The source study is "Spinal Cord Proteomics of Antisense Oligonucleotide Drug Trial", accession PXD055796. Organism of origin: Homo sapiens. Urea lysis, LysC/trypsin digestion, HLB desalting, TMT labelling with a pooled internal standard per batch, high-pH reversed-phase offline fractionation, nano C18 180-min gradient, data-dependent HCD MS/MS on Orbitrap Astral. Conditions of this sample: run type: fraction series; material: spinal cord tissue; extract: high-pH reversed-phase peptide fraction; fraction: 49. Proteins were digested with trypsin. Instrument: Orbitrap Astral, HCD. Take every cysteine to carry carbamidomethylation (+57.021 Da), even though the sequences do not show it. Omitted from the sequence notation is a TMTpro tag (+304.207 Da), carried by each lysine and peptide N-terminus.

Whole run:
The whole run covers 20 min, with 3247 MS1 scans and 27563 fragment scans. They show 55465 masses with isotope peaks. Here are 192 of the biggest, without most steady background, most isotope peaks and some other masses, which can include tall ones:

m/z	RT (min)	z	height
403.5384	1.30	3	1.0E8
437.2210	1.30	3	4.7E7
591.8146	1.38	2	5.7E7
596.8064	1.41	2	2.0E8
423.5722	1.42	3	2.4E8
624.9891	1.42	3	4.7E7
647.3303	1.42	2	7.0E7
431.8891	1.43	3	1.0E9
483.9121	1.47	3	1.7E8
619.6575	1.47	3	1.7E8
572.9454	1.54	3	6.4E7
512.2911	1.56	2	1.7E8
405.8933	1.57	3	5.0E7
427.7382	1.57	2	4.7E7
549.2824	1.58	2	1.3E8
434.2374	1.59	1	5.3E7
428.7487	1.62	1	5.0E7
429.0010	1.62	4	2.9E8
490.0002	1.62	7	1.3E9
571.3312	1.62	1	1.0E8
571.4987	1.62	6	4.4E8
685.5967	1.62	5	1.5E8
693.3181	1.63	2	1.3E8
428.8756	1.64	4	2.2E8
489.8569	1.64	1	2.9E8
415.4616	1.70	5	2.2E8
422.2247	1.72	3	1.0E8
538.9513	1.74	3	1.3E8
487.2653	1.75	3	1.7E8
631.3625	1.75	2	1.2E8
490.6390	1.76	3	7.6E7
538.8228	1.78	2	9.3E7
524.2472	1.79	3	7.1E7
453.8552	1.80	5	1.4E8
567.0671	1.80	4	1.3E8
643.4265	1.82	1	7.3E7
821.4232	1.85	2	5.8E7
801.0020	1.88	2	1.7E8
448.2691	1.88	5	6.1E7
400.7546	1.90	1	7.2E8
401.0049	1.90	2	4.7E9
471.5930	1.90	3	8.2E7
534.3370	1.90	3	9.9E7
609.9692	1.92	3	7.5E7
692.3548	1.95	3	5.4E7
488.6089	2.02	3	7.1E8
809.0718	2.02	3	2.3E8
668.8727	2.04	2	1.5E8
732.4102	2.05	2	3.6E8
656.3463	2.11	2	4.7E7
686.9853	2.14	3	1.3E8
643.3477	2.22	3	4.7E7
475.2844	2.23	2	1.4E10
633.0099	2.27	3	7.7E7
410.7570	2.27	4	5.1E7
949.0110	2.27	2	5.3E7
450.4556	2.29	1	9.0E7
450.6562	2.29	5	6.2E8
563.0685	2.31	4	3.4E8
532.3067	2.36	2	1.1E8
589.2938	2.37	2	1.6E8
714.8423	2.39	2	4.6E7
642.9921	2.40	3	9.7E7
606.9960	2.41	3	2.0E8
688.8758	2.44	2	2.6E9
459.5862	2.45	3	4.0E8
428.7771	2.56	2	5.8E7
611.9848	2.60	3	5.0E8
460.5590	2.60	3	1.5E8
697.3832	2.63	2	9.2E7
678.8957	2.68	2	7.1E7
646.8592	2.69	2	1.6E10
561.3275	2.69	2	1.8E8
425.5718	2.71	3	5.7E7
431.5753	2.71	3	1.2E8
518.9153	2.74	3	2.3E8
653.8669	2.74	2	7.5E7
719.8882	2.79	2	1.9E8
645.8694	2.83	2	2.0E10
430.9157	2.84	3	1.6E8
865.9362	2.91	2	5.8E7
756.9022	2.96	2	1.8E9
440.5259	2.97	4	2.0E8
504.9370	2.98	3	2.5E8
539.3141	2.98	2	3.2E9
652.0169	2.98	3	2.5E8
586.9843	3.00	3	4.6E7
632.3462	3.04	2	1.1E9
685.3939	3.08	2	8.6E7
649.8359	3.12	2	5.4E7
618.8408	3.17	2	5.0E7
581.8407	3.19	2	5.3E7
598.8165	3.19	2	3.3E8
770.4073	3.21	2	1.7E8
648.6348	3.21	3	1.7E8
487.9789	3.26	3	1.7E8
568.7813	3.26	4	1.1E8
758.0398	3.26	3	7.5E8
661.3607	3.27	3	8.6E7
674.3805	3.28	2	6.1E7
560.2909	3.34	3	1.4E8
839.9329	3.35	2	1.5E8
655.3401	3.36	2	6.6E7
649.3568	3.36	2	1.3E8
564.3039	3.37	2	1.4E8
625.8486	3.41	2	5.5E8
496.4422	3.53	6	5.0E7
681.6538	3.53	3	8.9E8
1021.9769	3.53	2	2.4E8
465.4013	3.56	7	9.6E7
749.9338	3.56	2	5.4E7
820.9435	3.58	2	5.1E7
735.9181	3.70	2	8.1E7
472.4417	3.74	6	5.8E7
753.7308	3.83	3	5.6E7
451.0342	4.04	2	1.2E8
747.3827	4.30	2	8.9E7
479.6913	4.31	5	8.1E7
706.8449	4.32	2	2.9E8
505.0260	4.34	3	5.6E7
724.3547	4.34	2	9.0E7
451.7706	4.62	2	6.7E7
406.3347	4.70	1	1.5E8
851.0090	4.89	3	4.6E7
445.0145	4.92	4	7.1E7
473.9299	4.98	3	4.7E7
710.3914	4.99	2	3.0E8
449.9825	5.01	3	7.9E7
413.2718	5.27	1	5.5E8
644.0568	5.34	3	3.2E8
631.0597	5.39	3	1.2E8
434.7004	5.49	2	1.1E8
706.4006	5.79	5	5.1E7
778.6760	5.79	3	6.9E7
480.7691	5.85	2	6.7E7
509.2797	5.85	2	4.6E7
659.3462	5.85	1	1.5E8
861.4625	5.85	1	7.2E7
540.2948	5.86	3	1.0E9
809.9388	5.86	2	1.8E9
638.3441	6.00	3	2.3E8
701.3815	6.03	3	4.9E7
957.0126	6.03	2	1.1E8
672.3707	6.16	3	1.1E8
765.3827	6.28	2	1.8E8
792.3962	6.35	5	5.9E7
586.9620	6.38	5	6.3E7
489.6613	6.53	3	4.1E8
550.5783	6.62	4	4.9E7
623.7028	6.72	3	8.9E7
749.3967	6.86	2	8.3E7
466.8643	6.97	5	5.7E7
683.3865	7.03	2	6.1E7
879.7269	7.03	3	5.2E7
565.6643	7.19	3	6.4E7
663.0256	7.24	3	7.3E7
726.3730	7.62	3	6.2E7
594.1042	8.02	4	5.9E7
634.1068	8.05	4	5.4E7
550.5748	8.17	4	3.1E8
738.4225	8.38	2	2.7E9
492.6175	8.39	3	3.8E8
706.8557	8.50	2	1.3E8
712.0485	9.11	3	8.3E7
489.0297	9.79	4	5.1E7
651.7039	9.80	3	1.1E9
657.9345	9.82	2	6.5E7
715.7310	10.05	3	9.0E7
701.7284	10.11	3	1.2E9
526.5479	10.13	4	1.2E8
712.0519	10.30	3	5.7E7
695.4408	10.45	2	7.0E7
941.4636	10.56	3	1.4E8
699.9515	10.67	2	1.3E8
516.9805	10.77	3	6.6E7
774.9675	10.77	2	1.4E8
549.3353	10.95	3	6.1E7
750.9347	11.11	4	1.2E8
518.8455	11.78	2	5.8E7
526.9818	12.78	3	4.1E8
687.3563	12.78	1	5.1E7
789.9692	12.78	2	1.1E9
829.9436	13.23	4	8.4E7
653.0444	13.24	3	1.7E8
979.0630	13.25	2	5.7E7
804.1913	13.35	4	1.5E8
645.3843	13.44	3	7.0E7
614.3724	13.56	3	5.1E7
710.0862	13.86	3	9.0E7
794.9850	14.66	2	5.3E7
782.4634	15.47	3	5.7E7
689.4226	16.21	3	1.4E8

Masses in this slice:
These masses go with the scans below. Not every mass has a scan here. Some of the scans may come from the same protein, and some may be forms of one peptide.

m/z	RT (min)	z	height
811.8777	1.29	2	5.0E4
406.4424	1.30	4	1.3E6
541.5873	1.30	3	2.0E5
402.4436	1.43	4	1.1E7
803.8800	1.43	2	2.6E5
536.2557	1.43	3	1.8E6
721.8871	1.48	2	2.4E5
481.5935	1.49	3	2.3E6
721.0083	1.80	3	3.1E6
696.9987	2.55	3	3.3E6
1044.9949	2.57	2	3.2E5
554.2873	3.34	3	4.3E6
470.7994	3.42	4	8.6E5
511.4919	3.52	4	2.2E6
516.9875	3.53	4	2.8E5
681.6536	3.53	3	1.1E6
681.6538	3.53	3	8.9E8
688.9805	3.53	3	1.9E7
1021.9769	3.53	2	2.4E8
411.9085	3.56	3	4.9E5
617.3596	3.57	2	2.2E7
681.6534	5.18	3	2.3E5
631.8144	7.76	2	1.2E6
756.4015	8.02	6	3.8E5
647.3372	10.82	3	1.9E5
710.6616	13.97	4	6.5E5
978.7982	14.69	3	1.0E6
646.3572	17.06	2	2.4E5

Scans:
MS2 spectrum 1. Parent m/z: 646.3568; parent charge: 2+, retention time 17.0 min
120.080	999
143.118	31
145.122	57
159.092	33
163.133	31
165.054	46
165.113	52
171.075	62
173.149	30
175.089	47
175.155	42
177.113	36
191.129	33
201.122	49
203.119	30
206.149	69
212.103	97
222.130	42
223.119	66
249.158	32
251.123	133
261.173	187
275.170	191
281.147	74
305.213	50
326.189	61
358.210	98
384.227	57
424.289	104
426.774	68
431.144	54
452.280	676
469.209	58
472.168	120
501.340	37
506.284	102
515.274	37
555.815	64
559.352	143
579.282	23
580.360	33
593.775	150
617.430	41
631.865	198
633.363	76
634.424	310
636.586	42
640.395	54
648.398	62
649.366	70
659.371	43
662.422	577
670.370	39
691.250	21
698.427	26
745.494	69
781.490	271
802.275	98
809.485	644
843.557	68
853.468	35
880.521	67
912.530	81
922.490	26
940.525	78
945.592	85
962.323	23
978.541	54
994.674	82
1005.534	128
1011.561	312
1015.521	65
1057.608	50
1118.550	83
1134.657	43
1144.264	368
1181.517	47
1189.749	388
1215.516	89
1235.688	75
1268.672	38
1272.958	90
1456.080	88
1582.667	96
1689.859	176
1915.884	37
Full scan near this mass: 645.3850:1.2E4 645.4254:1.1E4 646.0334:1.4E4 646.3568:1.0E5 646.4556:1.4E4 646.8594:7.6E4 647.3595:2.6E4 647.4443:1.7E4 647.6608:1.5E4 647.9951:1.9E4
Matched peaks:
281.147	y2
452.280	b1
662.422	b3
809.485	b4
940.525	b5
1011.561	b6
424.289	a1
634.424	a3
781.490	a4
912.530	a5
358.210	int(PLF)
120.080	immonium F
305.213	tag ion
Top candidate: FPLFMAVY (prob. 0.95)
From: Glycerol-3-phosphate dehydrogenase [NAD(+)], cytoplasmic (GPD1, P21695)

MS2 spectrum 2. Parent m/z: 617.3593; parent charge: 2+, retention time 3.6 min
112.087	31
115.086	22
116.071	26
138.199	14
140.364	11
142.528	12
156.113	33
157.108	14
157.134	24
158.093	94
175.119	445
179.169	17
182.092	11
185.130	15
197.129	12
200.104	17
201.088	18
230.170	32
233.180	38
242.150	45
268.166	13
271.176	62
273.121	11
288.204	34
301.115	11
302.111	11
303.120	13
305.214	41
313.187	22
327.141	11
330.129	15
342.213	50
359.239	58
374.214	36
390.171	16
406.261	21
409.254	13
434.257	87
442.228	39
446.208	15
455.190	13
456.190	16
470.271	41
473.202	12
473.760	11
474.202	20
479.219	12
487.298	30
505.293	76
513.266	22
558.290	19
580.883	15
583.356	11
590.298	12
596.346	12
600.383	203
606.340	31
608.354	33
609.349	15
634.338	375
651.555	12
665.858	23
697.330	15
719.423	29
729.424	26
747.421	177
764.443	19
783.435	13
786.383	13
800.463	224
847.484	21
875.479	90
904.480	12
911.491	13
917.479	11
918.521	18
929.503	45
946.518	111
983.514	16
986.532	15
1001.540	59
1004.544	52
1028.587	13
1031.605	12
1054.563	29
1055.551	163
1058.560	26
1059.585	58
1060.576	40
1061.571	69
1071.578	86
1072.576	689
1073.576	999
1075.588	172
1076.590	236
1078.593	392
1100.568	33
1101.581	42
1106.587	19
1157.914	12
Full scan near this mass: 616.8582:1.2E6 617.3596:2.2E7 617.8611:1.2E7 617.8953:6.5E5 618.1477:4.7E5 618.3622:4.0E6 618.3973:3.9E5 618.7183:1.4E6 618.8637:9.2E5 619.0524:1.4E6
Matched peaks:
175.119	y1
288.204	y2
359.239	y3
487.298	y4
600.383	y5
800.463	y7
434.257	b1
634.338	b3
747.421	b4
875.479	b5
946.518	b6
157.108	y1-H2O
158.093	y1-NH3
271.176	y2-NH3
342.213	y3-NH3
470.271	y4-NH3
583.356	y5-NH3
783.435	y7-NH3
406.261	a1
606.340	a3
719.423	a4
847.484	a5
918.521	a6
608.354	p-H2O^2+
313.187	int(ALQ)
442.228	int(EALQ)
112.087	immonium R-NH3
305.214	tag ion
Top candidate: EEALQAIR (prob. 0.75)

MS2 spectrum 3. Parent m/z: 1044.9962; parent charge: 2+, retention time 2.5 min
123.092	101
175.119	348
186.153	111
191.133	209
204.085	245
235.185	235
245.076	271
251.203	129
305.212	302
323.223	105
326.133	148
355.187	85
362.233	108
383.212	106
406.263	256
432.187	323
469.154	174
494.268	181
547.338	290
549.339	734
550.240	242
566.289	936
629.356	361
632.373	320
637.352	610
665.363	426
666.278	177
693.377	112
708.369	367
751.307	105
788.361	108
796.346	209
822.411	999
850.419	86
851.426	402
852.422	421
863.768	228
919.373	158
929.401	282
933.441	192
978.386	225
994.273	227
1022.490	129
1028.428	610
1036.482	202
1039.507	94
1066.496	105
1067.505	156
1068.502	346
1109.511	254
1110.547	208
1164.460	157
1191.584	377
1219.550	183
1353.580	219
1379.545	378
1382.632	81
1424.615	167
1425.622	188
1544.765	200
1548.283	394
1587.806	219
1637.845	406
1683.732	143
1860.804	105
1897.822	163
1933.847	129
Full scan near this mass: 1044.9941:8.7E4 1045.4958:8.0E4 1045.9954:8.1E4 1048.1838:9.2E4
Matched peaks:
708.369	y3
822.411	y4
1022.490	y6
1109.511	y7
1353.580	y9
1424.615	y10
1683.732	y12
406.263	b1
566.289	b2
665.363	b3
851.426	b5
1067.505	b7
933.441	y5-H2O
1039.507	a7
1036.482	p-NH3^2+
305.212	tag ion
1425.622	y10 isotope
Top candidate: TCVADESAENCD(-h2o)K (prob. 0.90)
From: Albumin (ALB, P02768)

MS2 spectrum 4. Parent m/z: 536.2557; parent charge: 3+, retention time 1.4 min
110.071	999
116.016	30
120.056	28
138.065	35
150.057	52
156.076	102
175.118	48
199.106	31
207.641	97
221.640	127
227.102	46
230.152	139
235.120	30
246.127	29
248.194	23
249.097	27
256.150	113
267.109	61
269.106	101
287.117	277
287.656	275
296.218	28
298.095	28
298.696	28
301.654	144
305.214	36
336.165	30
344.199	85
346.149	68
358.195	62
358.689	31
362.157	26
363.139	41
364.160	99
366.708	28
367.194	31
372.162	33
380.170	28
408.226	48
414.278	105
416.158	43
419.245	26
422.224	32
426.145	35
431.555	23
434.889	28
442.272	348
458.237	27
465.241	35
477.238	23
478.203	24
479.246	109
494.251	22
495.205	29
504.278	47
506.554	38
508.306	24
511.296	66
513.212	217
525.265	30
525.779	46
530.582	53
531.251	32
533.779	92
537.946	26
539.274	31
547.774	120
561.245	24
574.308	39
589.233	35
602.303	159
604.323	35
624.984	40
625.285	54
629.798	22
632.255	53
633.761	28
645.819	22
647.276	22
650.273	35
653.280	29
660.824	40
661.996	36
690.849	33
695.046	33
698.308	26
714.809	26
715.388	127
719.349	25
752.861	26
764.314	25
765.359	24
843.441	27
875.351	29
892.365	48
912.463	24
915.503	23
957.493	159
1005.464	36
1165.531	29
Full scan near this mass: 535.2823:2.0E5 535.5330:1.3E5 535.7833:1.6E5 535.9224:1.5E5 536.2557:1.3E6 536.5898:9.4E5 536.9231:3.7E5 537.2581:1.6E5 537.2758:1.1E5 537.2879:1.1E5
Matched peaks:
150.057	y1
287.117	y2
416.158	y3
513.212	y4
650.273	y5
764.314	y6
892.365	y7
1005.464	y8
442.272	b1
221.640	b1^2+
602.303	b2
301.654	b2^2+
715.388	b3
358.195	b3^2+
843.441	b4
422.224	b4^2+
957.493	b5
479.246	b5^2+
547.774	b6^2+
660.824	b8^2+
269.106	y2-H2O
495.205	y4-H2O
632.255	y5-H2O
875.351	y7-NH3
414.278	a1
574.308	a2
530.582	p-NH3^3+
199.106	int(PE-CO)
227.102	int(PE)
235.120	int(HP)
249.097	int(EH-H2O)
267.109	int(EH)
346.149	int(HPE-H2O)
364.160	int(HPE)
380.170	int(QNH)
478.203	int(NHPE)
110.071	immonium H
305.214	tag ion
Top candidate: HCLQNHPEHM (prob. 0.99)
From: Glycerol-3-phosphate dehydrogenase [NAD(+)], cytoplasmic (GPD1, P21695)

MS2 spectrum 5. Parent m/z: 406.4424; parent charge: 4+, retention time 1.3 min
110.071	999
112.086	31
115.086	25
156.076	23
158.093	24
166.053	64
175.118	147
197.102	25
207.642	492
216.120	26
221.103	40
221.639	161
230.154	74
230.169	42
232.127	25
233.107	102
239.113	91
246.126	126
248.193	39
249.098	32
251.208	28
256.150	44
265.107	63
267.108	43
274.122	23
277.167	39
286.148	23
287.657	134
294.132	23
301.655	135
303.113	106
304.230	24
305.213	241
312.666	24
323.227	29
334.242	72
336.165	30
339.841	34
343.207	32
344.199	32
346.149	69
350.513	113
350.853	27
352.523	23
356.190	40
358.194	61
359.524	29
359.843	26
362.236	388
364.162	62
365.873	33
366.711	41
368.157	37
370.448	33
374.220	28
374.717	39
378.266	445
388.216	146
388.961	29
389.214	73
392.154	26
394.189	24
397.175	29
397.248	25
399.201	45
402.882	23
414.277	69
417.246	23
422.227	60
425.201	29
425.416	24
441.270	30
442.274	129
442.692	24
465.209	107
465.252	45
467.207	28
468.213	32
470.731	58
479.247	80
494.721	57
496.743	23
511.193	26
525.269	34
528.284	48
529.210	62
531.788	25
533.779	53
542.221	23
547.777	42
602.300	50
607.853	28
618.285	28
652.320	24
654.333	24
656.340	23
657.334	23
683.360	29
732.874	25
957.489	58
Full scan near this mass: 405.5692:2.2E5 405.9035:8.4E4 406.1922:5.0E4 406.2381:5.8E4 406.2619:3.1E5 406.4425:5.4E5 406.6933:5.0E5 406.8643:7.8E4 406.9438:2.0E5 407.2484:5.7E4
Against scan 4, this peptide measures about 16.00 Da heavier. Recurring here: that scan's b1^2+, b2, b2^2+, b3^2+, b4^2+, b5, b5^2+ and b6^2+. Shifted by that mass: scan 4's y1 to 166.053, y2 to 303.113, y4 to 529.210.
Matched peaks:
166.053	y1
303.113	y2
529.210	y4
265.107	y4^2+
442.274	b1
221.639	b1^2+
602.300	b2
301.655	b2^2+
358.194	b3^2+
422.227	b4^2+
957.489	b5
479.247	b5^2+
547.777	b6^2+
239.113	y2-CH4SO
368.157	y3-CH4SO
465.209	y4-CH4SO
511.193	y4-H2O
233.107	y4-CH4SO^2+
470.731	b5-NH3^2+
652.320	b8-NH3^2+
414.277	a1
346.149	int(HPE-H2O)
356.190	int(LQN)
364.162	int(HPE)
110.071	immonium H
305.213	tag ion
Top candidate: HCLQNHPEHM(ox) (prob. 0.99)
From: Glycerol-3-phosphate dehydrogenase [NAD(+)], cytoplasmic (GPD1, P21695)

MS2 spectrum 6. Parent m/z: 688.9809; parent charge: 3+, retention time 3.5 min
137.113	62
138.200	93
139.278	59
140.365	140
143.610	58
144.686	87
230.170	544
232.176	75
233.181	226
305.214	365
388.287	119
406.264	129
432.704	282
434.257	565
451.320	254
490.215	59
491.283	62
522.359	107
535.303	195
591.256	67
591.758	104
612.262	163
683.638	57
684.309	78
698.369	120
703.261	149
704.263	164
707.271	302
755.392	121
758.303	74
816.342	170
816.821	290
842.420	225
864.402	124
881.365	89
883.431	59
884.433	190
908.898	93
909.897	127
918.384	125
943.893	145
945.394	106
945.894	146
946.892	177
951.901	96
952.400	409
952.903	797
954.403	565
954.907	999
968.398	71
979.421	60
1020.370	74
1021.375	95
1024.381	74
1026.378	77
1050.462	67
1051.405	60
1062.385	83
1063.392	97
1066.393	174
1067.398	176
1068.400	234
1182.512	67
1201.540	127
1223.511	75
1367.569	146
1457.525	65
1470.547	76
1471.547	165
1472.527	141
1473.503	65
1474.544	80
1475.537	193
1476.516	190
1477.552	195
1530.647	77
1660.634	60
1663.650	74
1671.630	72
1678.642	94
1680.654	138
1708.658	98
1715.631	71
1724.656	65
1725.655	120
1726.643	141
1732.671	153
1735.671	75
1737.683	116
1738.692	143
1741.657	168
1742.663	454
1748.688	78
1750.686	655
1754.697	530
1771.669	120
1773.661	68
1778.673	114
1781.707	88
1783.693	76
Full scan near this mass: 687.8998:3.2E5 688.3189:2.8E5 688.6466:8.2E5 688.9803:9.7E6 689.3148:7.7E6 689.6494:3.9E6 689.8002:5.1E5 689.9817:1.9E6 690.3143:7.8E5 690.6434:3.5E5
Matched peaks:
451.320	y1
522.359	y2
842.420	y4
979.421	y5
490.215	y5^2+
1050.462	y6
591.256	y7^2+
1367.569	y9
1530.647	y10
816.342	y11^2+
434.257	b1
535.303	b2
698.369	b3
755.392	b4
884.433	b5
1223.511	b8
406.264	a1
305.214	tag ion
Top candidate: ETYGEMADCCAK + a sodium ion in place of a proton (+21.982 Da) (site open) (prob. 0.90)
From: Albumin (ALB, P02768)

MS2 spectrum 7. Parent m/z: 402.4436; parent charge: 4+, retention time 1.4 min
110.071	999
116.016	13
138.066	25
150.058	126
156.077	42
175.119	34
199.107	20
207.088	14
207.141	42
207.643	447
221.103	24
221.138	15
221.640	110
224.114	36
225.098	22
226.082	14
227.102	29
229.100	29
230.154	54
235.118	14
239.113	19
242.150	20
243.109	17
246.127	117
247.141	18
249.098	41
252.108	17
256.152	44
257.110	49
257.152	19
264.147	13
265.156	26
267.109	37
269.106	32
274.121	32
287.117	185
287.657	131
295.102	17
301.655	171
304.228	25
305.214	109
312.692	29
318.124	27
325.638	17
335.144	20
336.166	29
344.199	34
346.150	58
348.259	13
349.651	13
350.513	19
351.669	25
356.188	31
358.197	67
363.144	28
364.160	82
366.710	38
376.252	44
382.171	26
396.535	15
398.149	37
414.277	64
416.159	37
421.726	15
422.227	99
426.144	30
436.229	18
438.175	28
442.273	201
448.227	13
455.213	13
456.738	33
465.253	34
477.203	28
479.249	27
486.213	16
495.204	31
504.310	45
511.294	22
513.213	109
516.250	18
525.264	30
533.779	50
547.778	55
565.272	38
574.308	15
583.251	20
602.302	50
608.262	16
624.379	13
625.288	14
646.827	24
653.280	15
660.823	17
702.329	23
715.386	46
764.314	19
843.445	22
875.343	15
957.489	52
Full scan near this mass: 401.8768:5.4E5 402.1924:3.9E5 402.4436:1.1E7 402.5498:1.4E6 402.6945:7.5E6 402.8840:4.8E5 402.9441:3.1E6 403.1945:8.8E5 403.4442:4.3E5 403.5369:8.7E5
Same neutral mass as scan 4, at another charge and at about the same time. The peaks in common include scan 4's b5^2+, b6^2+, b8^2+, y1, y2, y3, y4 and y6.
Matched peaks:
150.058	y1
287.117	y2
416.159	y3
513.213	y4
257.110	y4^2+
325.638	y5^2+
764.314	y6
583.251	y9^2+
442.273	b1
221.640	b1^2+
602.302	b2
301.655	b2^2+
715.386	b3
358.197	b3^2+
843.445	b4
422.227	b4^2+
957.489	b5
479.249	b5^2+
547.778	b6^2+
660.823	b8^2+
269.106	y2-H2O
398.149	y3-H2O
495.204	y4-H2O
875.343	y7-NH3
438.175	y7-NH3^2+
414.277	a1
574.308	a2
199.107	int(PE-CO)
224.114	int(NH-CO)
227.102	int(PE)
235.118	int(HP)
239.113	int(EH-CO)
242.150	int(LQ)
243.109	int(QN)
246.127	int(CL-CO)
249.098	int(EH-H2O)
252.108	int(NH)
267.109	int(EH)
274.121	int(CL)
346.150	int(HPE-H2O)
364.160	int(HPE)
110.071	immonium H
305.214	tag ion
Top candidate: HCLQNHPEHM (prob. 0.99)
From: Glycerol-3-phosphate dehydrogenase [NAD(+)], cytoplasmic (GPD1, P21695)

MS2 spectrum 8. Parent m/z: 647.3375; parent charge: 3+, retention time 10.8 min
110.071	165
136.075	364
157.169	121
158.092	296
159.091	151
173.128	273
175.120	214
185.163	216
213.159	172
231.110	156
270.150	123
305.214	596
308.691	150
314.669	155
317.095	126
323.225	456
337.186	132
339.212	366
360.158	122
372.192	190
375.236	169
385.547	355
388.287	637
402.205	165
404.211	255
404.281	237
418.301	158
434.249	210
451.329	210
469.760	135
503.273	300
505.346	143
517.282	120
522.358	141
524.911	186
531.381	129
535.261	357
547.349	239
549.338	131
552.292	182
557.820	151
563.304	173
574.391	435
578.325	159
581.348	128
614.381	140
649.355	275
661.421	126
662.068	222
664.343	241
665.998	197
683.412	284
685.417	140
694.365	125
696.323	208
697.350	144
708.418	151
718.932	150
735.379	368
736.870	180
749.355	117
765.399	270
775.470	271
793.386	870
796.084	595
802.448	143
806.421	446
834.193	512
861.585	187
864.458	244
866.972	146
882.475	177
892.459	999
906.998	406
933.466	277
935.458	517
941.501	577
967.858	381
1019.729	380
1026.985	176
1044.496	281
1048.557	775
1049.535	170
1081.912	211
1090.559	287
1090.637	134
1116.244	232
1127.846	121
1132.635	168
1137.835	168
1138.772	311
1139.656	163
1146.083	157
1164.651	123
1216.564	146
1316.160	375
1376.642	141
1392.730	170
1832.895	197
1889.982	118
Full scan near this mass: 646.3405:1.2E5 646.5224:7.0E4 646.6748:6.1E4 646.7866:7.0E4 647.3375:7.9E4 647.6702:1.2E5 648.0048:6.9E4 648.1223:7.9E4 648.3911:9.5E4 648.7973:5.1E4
Matched peaks:
175.120	y1
375.236	y3
535.261	y4
735.379	y6
806.421	y7
935.458	y8
1048.557	y9
434.249	b1
563.304	b2
664.343	b3
793.386	b4
892.459	b5
158.092	y1-NH3
765.399	a4
864.458	a5
305.214	tag ion
Top candidate: EETEVLEASLCSLR (prob. 0.99)
From: Rab GTPase-binding effector protein 2 (RABEP2, Q9H5N1)

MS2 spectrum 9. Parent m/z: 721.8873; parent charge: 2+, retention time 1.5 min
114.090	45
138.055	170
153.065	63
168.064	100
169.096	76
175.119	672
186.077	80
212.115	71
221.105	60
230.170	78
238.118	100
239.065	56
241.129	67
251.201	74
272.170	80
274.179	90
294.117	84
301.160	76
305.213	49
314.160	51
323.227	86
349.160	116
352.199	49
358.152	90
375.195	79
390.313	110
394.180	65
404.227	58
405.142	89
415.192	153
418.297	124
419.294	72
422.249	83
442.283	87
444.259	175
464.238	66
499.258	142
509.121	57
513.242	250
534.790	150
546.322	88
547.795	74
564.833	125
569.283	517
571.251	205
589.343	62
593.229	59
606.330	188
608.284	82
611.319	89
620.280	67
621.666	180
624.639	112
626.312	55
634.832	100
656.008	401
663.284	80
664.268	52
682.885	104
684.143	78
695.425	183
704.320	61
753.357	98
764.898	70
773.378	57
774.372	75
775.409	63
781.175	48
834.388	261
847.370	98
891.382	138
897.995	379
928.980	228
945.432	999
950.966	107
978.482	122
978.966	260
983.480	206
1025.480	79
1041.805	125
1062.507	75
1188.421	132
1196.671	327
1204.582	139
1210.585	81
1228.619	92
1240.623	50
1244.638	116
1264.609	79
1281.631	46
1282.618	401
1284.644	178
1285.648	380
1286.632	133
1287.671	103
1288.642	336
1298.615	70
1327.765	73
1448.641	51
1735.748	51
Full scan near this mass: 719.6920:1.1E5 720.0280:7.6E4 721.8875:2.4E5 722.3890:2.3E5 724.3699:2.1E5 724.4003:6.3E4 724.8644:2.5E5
Matched peaks:
175.119	y1
375.195	y3
569.283	y5
1025.480	y9
513.242	y9^2+
418.297	b1
534.790	b7^2+
634.832	b9^2+
415.192	y4-NH3
626.312	b9-NH3^2+
305.213	tag ion
Top candidate: LQAQEHGAER (prob. 0.90)
From: Rab GTPase-binding effector protein 2 (RABEP2, Q9H5N1)

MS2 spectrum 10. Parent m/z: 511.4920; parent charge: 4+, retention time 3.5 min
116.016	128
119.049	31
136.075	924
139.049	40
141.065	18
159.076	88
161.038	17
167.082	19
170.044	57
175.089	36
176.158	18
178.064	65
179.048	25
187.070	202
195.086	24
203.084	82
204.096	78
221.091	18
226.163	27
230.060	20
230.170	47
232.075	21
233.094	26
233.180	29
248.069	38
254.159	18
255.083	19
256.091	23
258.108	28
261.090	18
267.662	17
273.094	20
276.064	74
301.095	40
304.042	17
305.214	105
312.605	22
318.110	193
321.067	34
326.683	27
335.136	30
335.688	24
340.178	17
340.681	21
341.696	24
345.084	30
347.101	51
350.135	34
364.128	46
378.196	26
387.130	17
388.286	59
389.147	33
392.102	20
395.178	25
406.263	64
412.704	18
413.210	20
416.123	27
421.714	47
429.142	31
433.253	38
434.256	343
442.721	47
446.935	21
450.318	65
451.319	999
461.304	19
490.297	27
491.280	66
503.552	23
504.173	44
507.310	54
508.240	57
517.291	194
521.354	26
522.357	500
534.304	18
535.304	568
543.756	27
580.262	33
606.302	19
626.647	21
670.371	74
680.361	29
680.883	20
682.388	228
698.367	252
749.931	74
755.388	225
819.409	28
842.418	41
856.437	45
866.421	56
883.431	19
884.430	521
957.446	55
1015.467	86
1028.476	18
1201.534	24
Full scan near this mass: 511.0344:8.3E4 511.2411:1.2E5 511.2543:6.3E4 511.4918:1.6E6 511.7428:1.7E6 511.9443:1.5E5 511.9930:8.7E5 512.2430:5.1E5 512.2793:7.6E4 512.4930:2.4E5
Against scan 6, this peptide measures about 21.98 Da lighter. The peaks in common include scan 6's b1, b2, b3, b4, b5, y1, y2 and y4. Shifted by that mass, divided by the ion's charge: that scan's b8 to 1201.534, y5 to 957.446, y6 to 1028.476, y7^2+ to 580.262.
Matched peaks:
451.319	y1
226.163	y1^2+
522.357	y2
682.388	y3
341.696	y3^2+
842.418	y4
421.714	y4^2+
957.446	y5
1028.476	y6
580.262	y7^2+
434.256	b1
535.304	b2
698.367	b3
755.388	b4
884.430	b5
1015.467	b6
1201.534	b8
517.291	b2-H2O
680.361	b3-H2O
866.421	b5-H2O
406.263	a1
507.310	a2
670.371	a3
856.437	a5
159.076	int(GE-CO)
175.089	int(MA-CO)
187.070	int(GE)
203.084	int(MA)
221.091	int(YG)
232.075	int(CA)
233.094	int(EM-CO)
248.069	int(DC-CO)
261.090	int(EM)
276.064	int(DC)
318.110	int(GEM)
321.067	int(CC)
347.101	int(ADC)
350.135	int(YGE)
389.147	int(GEMA)
392.102	int(CCA)
136.075	immonium Y
305.214	tag ion
Top candidate: ETYGEMADCCAK (prob. 0.99)
From: Albumin (ALB, P02768)

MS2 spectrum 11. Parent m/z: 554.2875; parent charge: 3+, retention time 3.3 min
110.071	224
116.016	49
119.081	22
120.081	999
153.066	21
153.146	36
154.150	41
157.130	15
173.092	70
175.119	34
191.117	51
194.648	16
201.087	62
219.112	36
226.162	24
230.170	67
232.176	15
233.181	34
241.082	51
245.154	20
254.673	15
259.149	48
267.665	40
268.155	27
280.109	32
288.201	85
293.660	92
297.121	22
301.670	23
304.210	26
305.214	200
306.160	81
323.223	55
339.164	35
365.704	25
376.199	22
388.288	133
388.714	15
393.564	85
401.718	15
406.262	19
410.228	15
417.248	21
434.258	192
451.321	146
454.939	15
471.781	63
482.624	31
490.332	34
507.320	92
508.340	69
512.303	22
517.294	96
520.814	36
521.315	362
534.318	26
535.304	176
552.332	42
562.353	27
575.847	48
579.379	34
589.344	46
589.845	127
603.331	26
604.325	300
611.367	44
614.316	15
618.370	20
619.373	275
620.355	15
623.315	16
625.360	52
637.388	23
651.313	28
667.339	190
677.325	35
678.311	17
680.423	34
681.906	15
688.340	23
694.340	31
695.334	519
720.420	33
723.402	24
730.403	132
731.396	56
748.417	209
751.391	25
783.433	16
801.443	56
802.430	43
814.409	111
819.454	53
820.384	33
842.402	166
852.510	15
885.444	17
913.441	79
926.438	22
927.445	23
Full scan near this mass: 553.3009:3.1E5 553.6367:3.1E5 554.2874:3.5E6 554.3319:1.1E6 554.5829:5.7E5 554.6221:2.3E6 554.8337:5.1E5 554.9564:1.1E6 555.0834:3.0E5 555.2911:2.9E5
Matched peaks:
451.321	y1
226.162	y1^2+
508.340	y2
254.673	y2^2+
637.388	y3
748.417	y4
819.454	y5
410.228	y5^2+
434.258	b1
535.304	b2
695.334	b3
842.402	b4
913.441	b5
490.332	y2-H2O
619.373	y3-H2O
620.355	y3-NH3
730.403	y4-H2O
731.396	y4-NH3
365.704	y4-H2O^2+
801.443	y5-H2O
802.430	y5-NH3
401.718	y5-NH3^2+
517.294	b2-H2O
677.325	b3-H2O
406.262	a1
667.339	a3
814.409	a4
885.444	a5
191.117	int(FA-CO)
219.112	int(FA)
241.082	int(E(-h2o)E)
120.081	immonium F
305.214	tag ion
Top candidate: ETCFAE(-h2o)EGK (prob. 0.80) or ETCFAEE(-h2o)GK (prob. 0.10)
Positional isomers that this scan does not fully resolve.
From: Albumin (ALB, P02768)

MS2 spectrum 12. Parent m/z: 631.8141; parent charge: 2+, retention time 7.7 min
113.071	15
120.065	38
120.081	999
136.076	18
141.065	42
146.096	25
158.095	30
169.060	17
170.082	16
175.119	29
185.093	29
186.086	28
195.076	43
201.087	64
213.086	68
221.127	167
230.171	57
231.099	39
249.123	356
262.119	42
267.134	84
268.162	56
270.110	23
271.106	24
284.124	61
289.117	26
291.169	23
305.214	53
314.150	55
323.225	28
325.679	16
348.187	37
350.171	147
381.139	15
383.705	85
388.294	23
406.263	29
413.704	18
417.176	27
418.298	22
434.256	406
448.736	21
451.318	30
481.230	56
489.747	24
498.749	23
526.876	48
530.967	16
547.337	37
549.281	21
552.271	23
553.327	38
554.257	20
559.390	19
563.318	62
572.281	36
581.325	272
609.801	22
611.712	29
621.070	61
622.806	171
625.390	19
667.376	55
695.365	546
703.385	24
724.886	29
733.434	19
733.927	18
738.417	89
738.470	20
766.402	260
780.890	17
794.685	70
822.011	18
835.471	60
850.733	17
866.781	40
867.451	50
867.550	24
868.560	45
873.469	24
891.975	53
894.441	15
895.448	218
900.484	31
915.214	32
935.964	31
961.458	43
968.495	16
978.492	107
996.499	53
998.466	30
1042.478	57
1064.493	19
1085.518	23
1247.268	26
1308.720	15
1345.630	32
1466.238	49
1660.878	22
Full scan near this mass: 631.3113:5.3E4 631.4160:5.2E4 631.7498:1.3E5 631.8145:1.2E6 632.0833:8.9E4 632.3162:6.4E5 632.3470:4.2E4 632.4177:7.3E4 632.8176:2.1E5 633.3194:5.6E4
Matched peaks:
120.065	y1
267.134	y2
434.256	b1
581.325	b2
695.365	b3
766.402	b4
895.448	b5
996.499	b6
249.123	y2-H2O
350.171	y3-H2O
563.318	b2-H2O
978.492	b6-H2O
406.263	a1
553.327	a2
667.376	a3
867.451	a5
968.495	a6
622.806	p-H2O^2+
186.086	int(NA)
201.087	int(AE)
213.086	int(ET-H2O)
231.099	int(ET)
262.119	int(FN)
120.081	immonium F
305.214	tag ion
Top candidate: EFNAETFT (prob. 0.99)
From: Albumin (ALB, P02768)

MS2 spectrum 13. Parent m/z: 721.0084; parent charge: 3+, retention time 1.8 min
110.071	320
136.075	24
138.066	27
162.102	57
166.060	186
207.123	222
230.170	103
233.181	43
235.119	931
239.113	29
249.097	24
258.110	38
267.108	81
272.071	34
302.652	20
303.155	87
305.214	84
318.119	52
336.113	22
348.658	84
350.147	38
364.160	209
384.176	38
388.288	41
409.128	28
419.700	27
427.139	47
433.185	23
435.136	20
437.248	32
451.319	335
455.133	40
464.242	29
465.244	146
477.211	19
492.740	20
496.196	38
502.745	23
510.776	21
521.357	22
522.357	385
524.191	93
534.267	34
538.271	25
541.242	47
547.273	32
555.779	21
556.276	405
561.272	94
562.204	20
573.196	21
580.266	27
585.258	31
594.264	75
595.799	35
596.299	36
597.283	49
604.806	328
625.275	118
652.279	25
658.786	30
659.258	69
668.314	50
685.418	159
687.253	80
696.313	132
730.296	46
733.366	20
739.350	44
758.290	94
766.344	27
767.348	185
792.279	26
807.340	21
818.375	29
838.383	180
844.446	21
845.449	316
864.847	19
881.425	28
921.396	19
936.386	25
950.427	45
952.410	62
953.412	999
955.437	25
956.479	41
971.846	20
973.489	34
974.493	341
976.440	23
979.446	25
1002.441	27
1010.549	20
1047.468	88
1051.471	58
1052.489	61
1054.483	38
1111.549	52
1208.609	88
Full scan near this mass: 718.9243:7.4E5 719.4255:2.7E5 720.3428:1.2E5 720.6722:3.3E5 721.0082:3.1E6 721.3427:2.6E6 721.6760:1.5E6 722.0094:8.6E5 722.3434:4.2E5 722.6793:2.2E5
Matched peaks:
451.319	y1
522.357	y2
685.418	y3
845.449	y4
974.493	y5
1111.549	y6
556.276	y6^2+
1208.609	y7
604.806	y7^2+
465.244	b1
625.275	b2
696.313	b3
767.348	b4
838.383	b5
953.412	b6
594.264	b8^2+
658.786	b9^2+
956.479	y5-H2O
547.273	y6-H2O^2+
595.799	y7-H2O^2+
585.258	b8-H2O^2+
437.248	a1
597.283	a2
668.314	a3
739.350	a4
207.123	int(PH-CO)
235.119	int(PH)
239.113	int(HE-CO)
249.097	int(HE-H2O)
258.110	int(AAD)
267.108	int(HE)
350.147	int(DPH)
364.160	int(PHE)
409.128	int(HEC-H2O)
427.139	int(HEC)
524.191	int(PHEC)
687.253	int(PHECY)
758.290	int(PHECYA)
110.071	immonium H
136.075	immonium Y
305.214	tag ion
596.299	y7-H2O^2+ isotope
Top candidate: CCAAADPHECYAK (prob. 0.99)
From: Albumin (ALB, P02768)

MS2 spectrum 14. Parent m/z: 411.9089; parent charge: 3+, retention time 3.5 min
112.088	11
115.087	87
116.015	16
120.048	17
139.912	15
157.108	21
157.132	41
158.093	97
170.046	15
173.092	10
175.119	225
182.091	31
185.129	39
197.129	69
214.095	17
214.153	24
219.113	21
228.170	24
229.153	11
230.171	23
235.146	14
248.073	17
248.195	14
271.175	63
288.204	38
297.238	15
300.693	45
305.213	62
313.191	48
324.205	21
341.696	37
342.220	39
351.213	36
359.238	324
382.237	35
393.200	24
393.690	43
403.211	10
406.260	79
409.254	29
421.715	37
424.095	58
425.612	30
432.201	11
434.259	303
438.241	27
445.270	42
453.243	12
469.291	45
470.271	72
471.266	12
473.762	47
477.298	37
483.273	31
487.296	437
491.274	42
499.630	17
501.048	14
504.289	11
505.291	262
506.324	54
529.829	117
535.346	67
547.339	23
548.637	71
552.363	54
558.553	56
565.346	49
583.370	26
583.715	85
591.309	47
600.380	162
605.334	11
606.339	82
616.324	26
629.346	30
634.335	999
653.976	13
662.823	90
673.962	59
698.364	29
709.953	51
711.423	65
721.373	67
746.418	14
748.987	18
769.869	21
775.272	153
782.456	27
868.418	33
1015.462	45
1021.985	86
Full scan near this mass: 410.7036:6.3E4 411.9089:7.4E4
Matched peaks:
175.119	y1
288.204	y2
359.238	y3
487.296	y4
600.380	y5
300.693	y5^2+
434.259	b1
634.335	b3
157.108	y1-H2O
158.093	y1-NH3
271.175	y2-NH3
470.271	y4-NH3
782.456	y7-H2O
616.324	b3-H2O
406.260	a1
606.339	a3
157.132	int(AL-CO)
185.129	int(AL)
112.088	immonium R-NH3
305.213	tag ion
Top candidate: EEALQAIR (prob. 0.70)

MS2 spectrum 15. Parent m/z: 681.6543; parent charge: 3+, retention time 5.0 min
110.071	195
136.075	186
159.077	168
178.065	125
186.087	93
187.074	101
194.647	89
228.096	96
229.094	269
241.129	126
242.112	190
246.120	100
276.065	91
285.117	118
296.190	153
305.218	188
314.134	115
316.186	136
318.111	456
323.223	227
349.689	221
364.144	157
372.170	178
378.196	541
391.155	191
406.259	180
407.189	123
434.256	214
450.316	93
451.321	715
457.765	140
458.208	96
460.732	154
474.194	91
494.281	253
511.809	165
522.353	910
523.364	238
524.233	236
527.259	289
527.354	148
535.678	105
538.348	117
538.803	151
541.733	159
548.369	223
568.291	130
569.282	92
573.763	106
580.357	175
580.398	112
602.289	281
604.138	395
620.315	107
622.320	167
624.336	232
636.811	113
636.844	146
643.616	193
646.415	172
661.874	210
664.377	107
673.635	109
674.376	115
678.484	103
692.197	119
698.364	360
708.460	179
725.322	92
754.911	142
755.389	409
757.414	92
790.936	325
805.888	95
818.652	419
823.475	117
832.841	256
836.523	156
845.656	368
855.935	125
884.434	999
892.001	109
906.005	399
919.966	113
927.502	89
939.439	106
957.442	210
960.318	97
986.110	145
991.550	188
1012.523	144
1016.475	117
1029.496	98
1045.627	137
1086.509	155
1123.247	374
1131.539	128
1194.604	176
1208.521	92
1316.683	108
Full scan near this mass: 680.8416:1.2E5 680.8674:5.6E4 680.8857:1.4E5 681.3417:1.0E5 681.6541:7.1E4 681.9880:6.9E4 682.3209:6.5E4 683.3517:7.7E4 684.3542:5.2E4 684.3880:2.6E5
Same neutral mass as scan 10, in a different charge state, but 2 min later. Recurring here: scan 10's b1, b3, b4, b5, y1, y2 and y5.
Matched peaks:
451.321	y1
522.353	y2
957.442	y5
434.256	b1
698.364	b3
755.389	b4
884.434	b5
1086.509	b7
664.377	y3-H2O
939.439	y5-H2O
406.259	a1
318.111	int(GEM)
136.075	immonium Y
Top candidate: ETYGEMADCCAK (prob. 0.99)
From: Albumin (ALB, P02768)

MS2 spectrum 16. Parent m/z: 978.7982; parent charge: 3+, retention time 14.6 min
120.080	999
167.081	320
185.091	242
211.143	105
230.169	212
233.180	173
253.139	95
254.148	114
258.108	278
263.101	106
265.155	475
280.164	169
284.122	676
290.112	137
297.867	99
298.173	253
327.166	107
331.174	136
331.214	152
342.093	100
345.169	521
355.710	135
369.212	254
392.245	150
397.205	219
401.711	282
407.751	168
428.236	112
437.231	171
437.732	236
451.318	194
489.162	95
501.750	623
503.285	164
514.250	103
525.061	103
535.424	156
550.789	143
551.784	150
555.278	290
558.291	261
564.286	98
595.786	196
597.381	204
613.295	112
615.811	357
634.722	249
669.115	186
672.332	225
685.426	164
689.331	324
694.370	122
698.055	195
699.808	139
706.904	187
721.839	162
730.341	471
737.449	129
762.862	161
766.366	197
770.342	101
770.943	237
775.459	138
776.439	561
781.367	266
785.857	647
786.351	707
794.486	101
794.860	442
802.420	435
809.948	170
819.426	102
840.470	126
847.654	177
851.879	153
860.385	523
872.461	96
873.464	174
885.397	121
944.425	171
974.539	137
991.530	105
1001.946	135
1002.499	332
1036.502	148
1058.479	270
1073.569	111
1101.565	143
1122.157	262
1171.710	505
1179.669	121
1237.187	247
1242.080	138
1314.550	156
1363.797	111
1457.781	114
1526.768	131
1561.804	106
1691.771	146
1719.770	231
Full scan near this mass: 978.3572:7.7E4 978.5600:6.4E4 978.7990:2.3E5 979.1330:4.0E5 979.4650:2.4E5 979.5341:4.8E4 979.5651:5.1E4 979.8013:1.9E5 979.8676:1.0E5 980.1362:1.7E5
Matched peaks:
265.155	y2
819.426	y8
392.245	b1
689.331	b3
345.169	b3^2+
802.420	b4
401.711	b4^2+
873.464	b5
437.231	b5^2+
1002.499	b6
501.750	b6^2+
1101.565	b7
615.811	b8^2+
730.341	b10^2+
794.860	b11^2+
1719.770	b12
860.385	b12^2+
944.425	b14^2+
1001.946	b15^2+
1058.479	b16^2+
721.839	b10-NH3^2+
785.857	b11-H2O^2+
786.351	b11-NH3^2+
851.879	b12-NH3^2+
1073.569	a7
1691.771	a12
167.081	int(PS-H2O)
185.091	int(PS)
211.143	int(LP)
258.108	int(AAD)
263.101	int(DF)
280.164	int(LPS-H2O)
284.122	int(PAD)
298.173	int(LPS)
369.212	int(PSLA)
397.205	int(PADL)
555.278	int(PSLAAD)
120.080	immonium F
Top candidate: SHCIAEVENDEMPADLPSLAADFV (prob. 0.99)
From: Albumin (ALB, P02768)

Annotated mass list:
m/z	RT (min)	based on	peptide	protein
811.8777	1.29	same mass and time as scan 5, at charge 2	HCLQNHPEHM(ox)	GPD1
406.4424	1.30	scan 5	HCLQNHPEHM(ox)	GPD1
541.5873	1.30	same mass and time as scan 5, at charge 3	HCLQNHPEHM(ox)	GPD1
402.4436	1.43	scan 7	HCLQNHPEHM	GPD1
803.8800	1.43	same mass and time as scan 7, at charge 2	HCLQNHPEHM	GPD1
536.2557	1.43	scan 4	HCLQNHPEHM	GPD1
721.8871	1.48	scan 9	LQAQEHGAER	RABEP2
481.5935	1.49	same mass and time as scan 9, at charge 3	LQAQEHGAER	RABEP2
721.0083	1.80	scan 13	CCAAADPHECYAK	ALB
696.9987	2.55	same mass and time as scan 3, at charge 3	TCVADESAENCD(-h2o)K	ALB
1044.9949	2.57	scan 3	TCVADESAENCD(-h2o)K	ALB
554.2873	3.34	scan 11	ETCFAE(-h2o)EGK (site uncertain)	ALB
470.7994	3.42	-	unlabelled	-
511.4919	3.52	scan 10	ETYGEMADCCAK	ALB
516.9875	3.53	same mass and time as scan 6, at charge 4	ETYGEMADCCAK and a sodium ion in place of a proton (+21.982 Da), position not fixed by the fragments	ALB
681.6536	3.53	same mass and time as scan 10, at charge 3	ETYGEMADCCAK	ALB
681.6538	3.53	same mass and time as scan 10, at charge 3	ETYGEMADCCAK	ALB
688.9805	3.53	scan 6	ETYGEMADCCAK with a sodium ion in place of a proton (+21.982 Da) (unlocalised)	ALB
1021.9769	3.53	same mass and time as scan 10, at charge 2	ETYGEMADCCAK	ALB
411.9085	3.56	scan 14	EEALQAIR (uncertain)	-
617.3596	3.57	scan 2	EEALQAIR (uncertain)	-
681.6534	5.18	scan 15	ETYGEMADCCAK	ALB
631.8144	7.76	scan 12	EFNAETFT	ALB
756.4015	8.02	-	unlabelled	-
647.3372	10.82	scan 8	EETEVLEASLCSLR	RABEP2
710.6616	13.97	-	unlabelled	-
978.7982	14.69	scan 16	SHCIAEVENDEMPADLPSLAADFV	ALB
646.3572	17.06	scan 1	FPLFMAVY	GPD1

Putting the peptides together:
- Scans 1, 4, 5 and 7: 2 peptides of Glycerol-3-phosphate dehydrogenase [NAD(+)], cytoplasmic (GPD1, P21695). These scans cover residues 319-326 and 340-349 of its 349 residues.
- Scans 3, 6, 10, 11, 12, 13, 15 and 16: 6 peptides of Albumin (ALB, P02768). These scans cover residues 76-88, 106-117, 311-334, 384-396, 525-532 and 589-597 of its 609 residues.
- Scans 8 and 9: 2 peptides of Rab GTPase-binding effector protein 2 (RABEP2, Q9H5N1). These scans cover residues 432-441 and 472-485 of its 569 residues.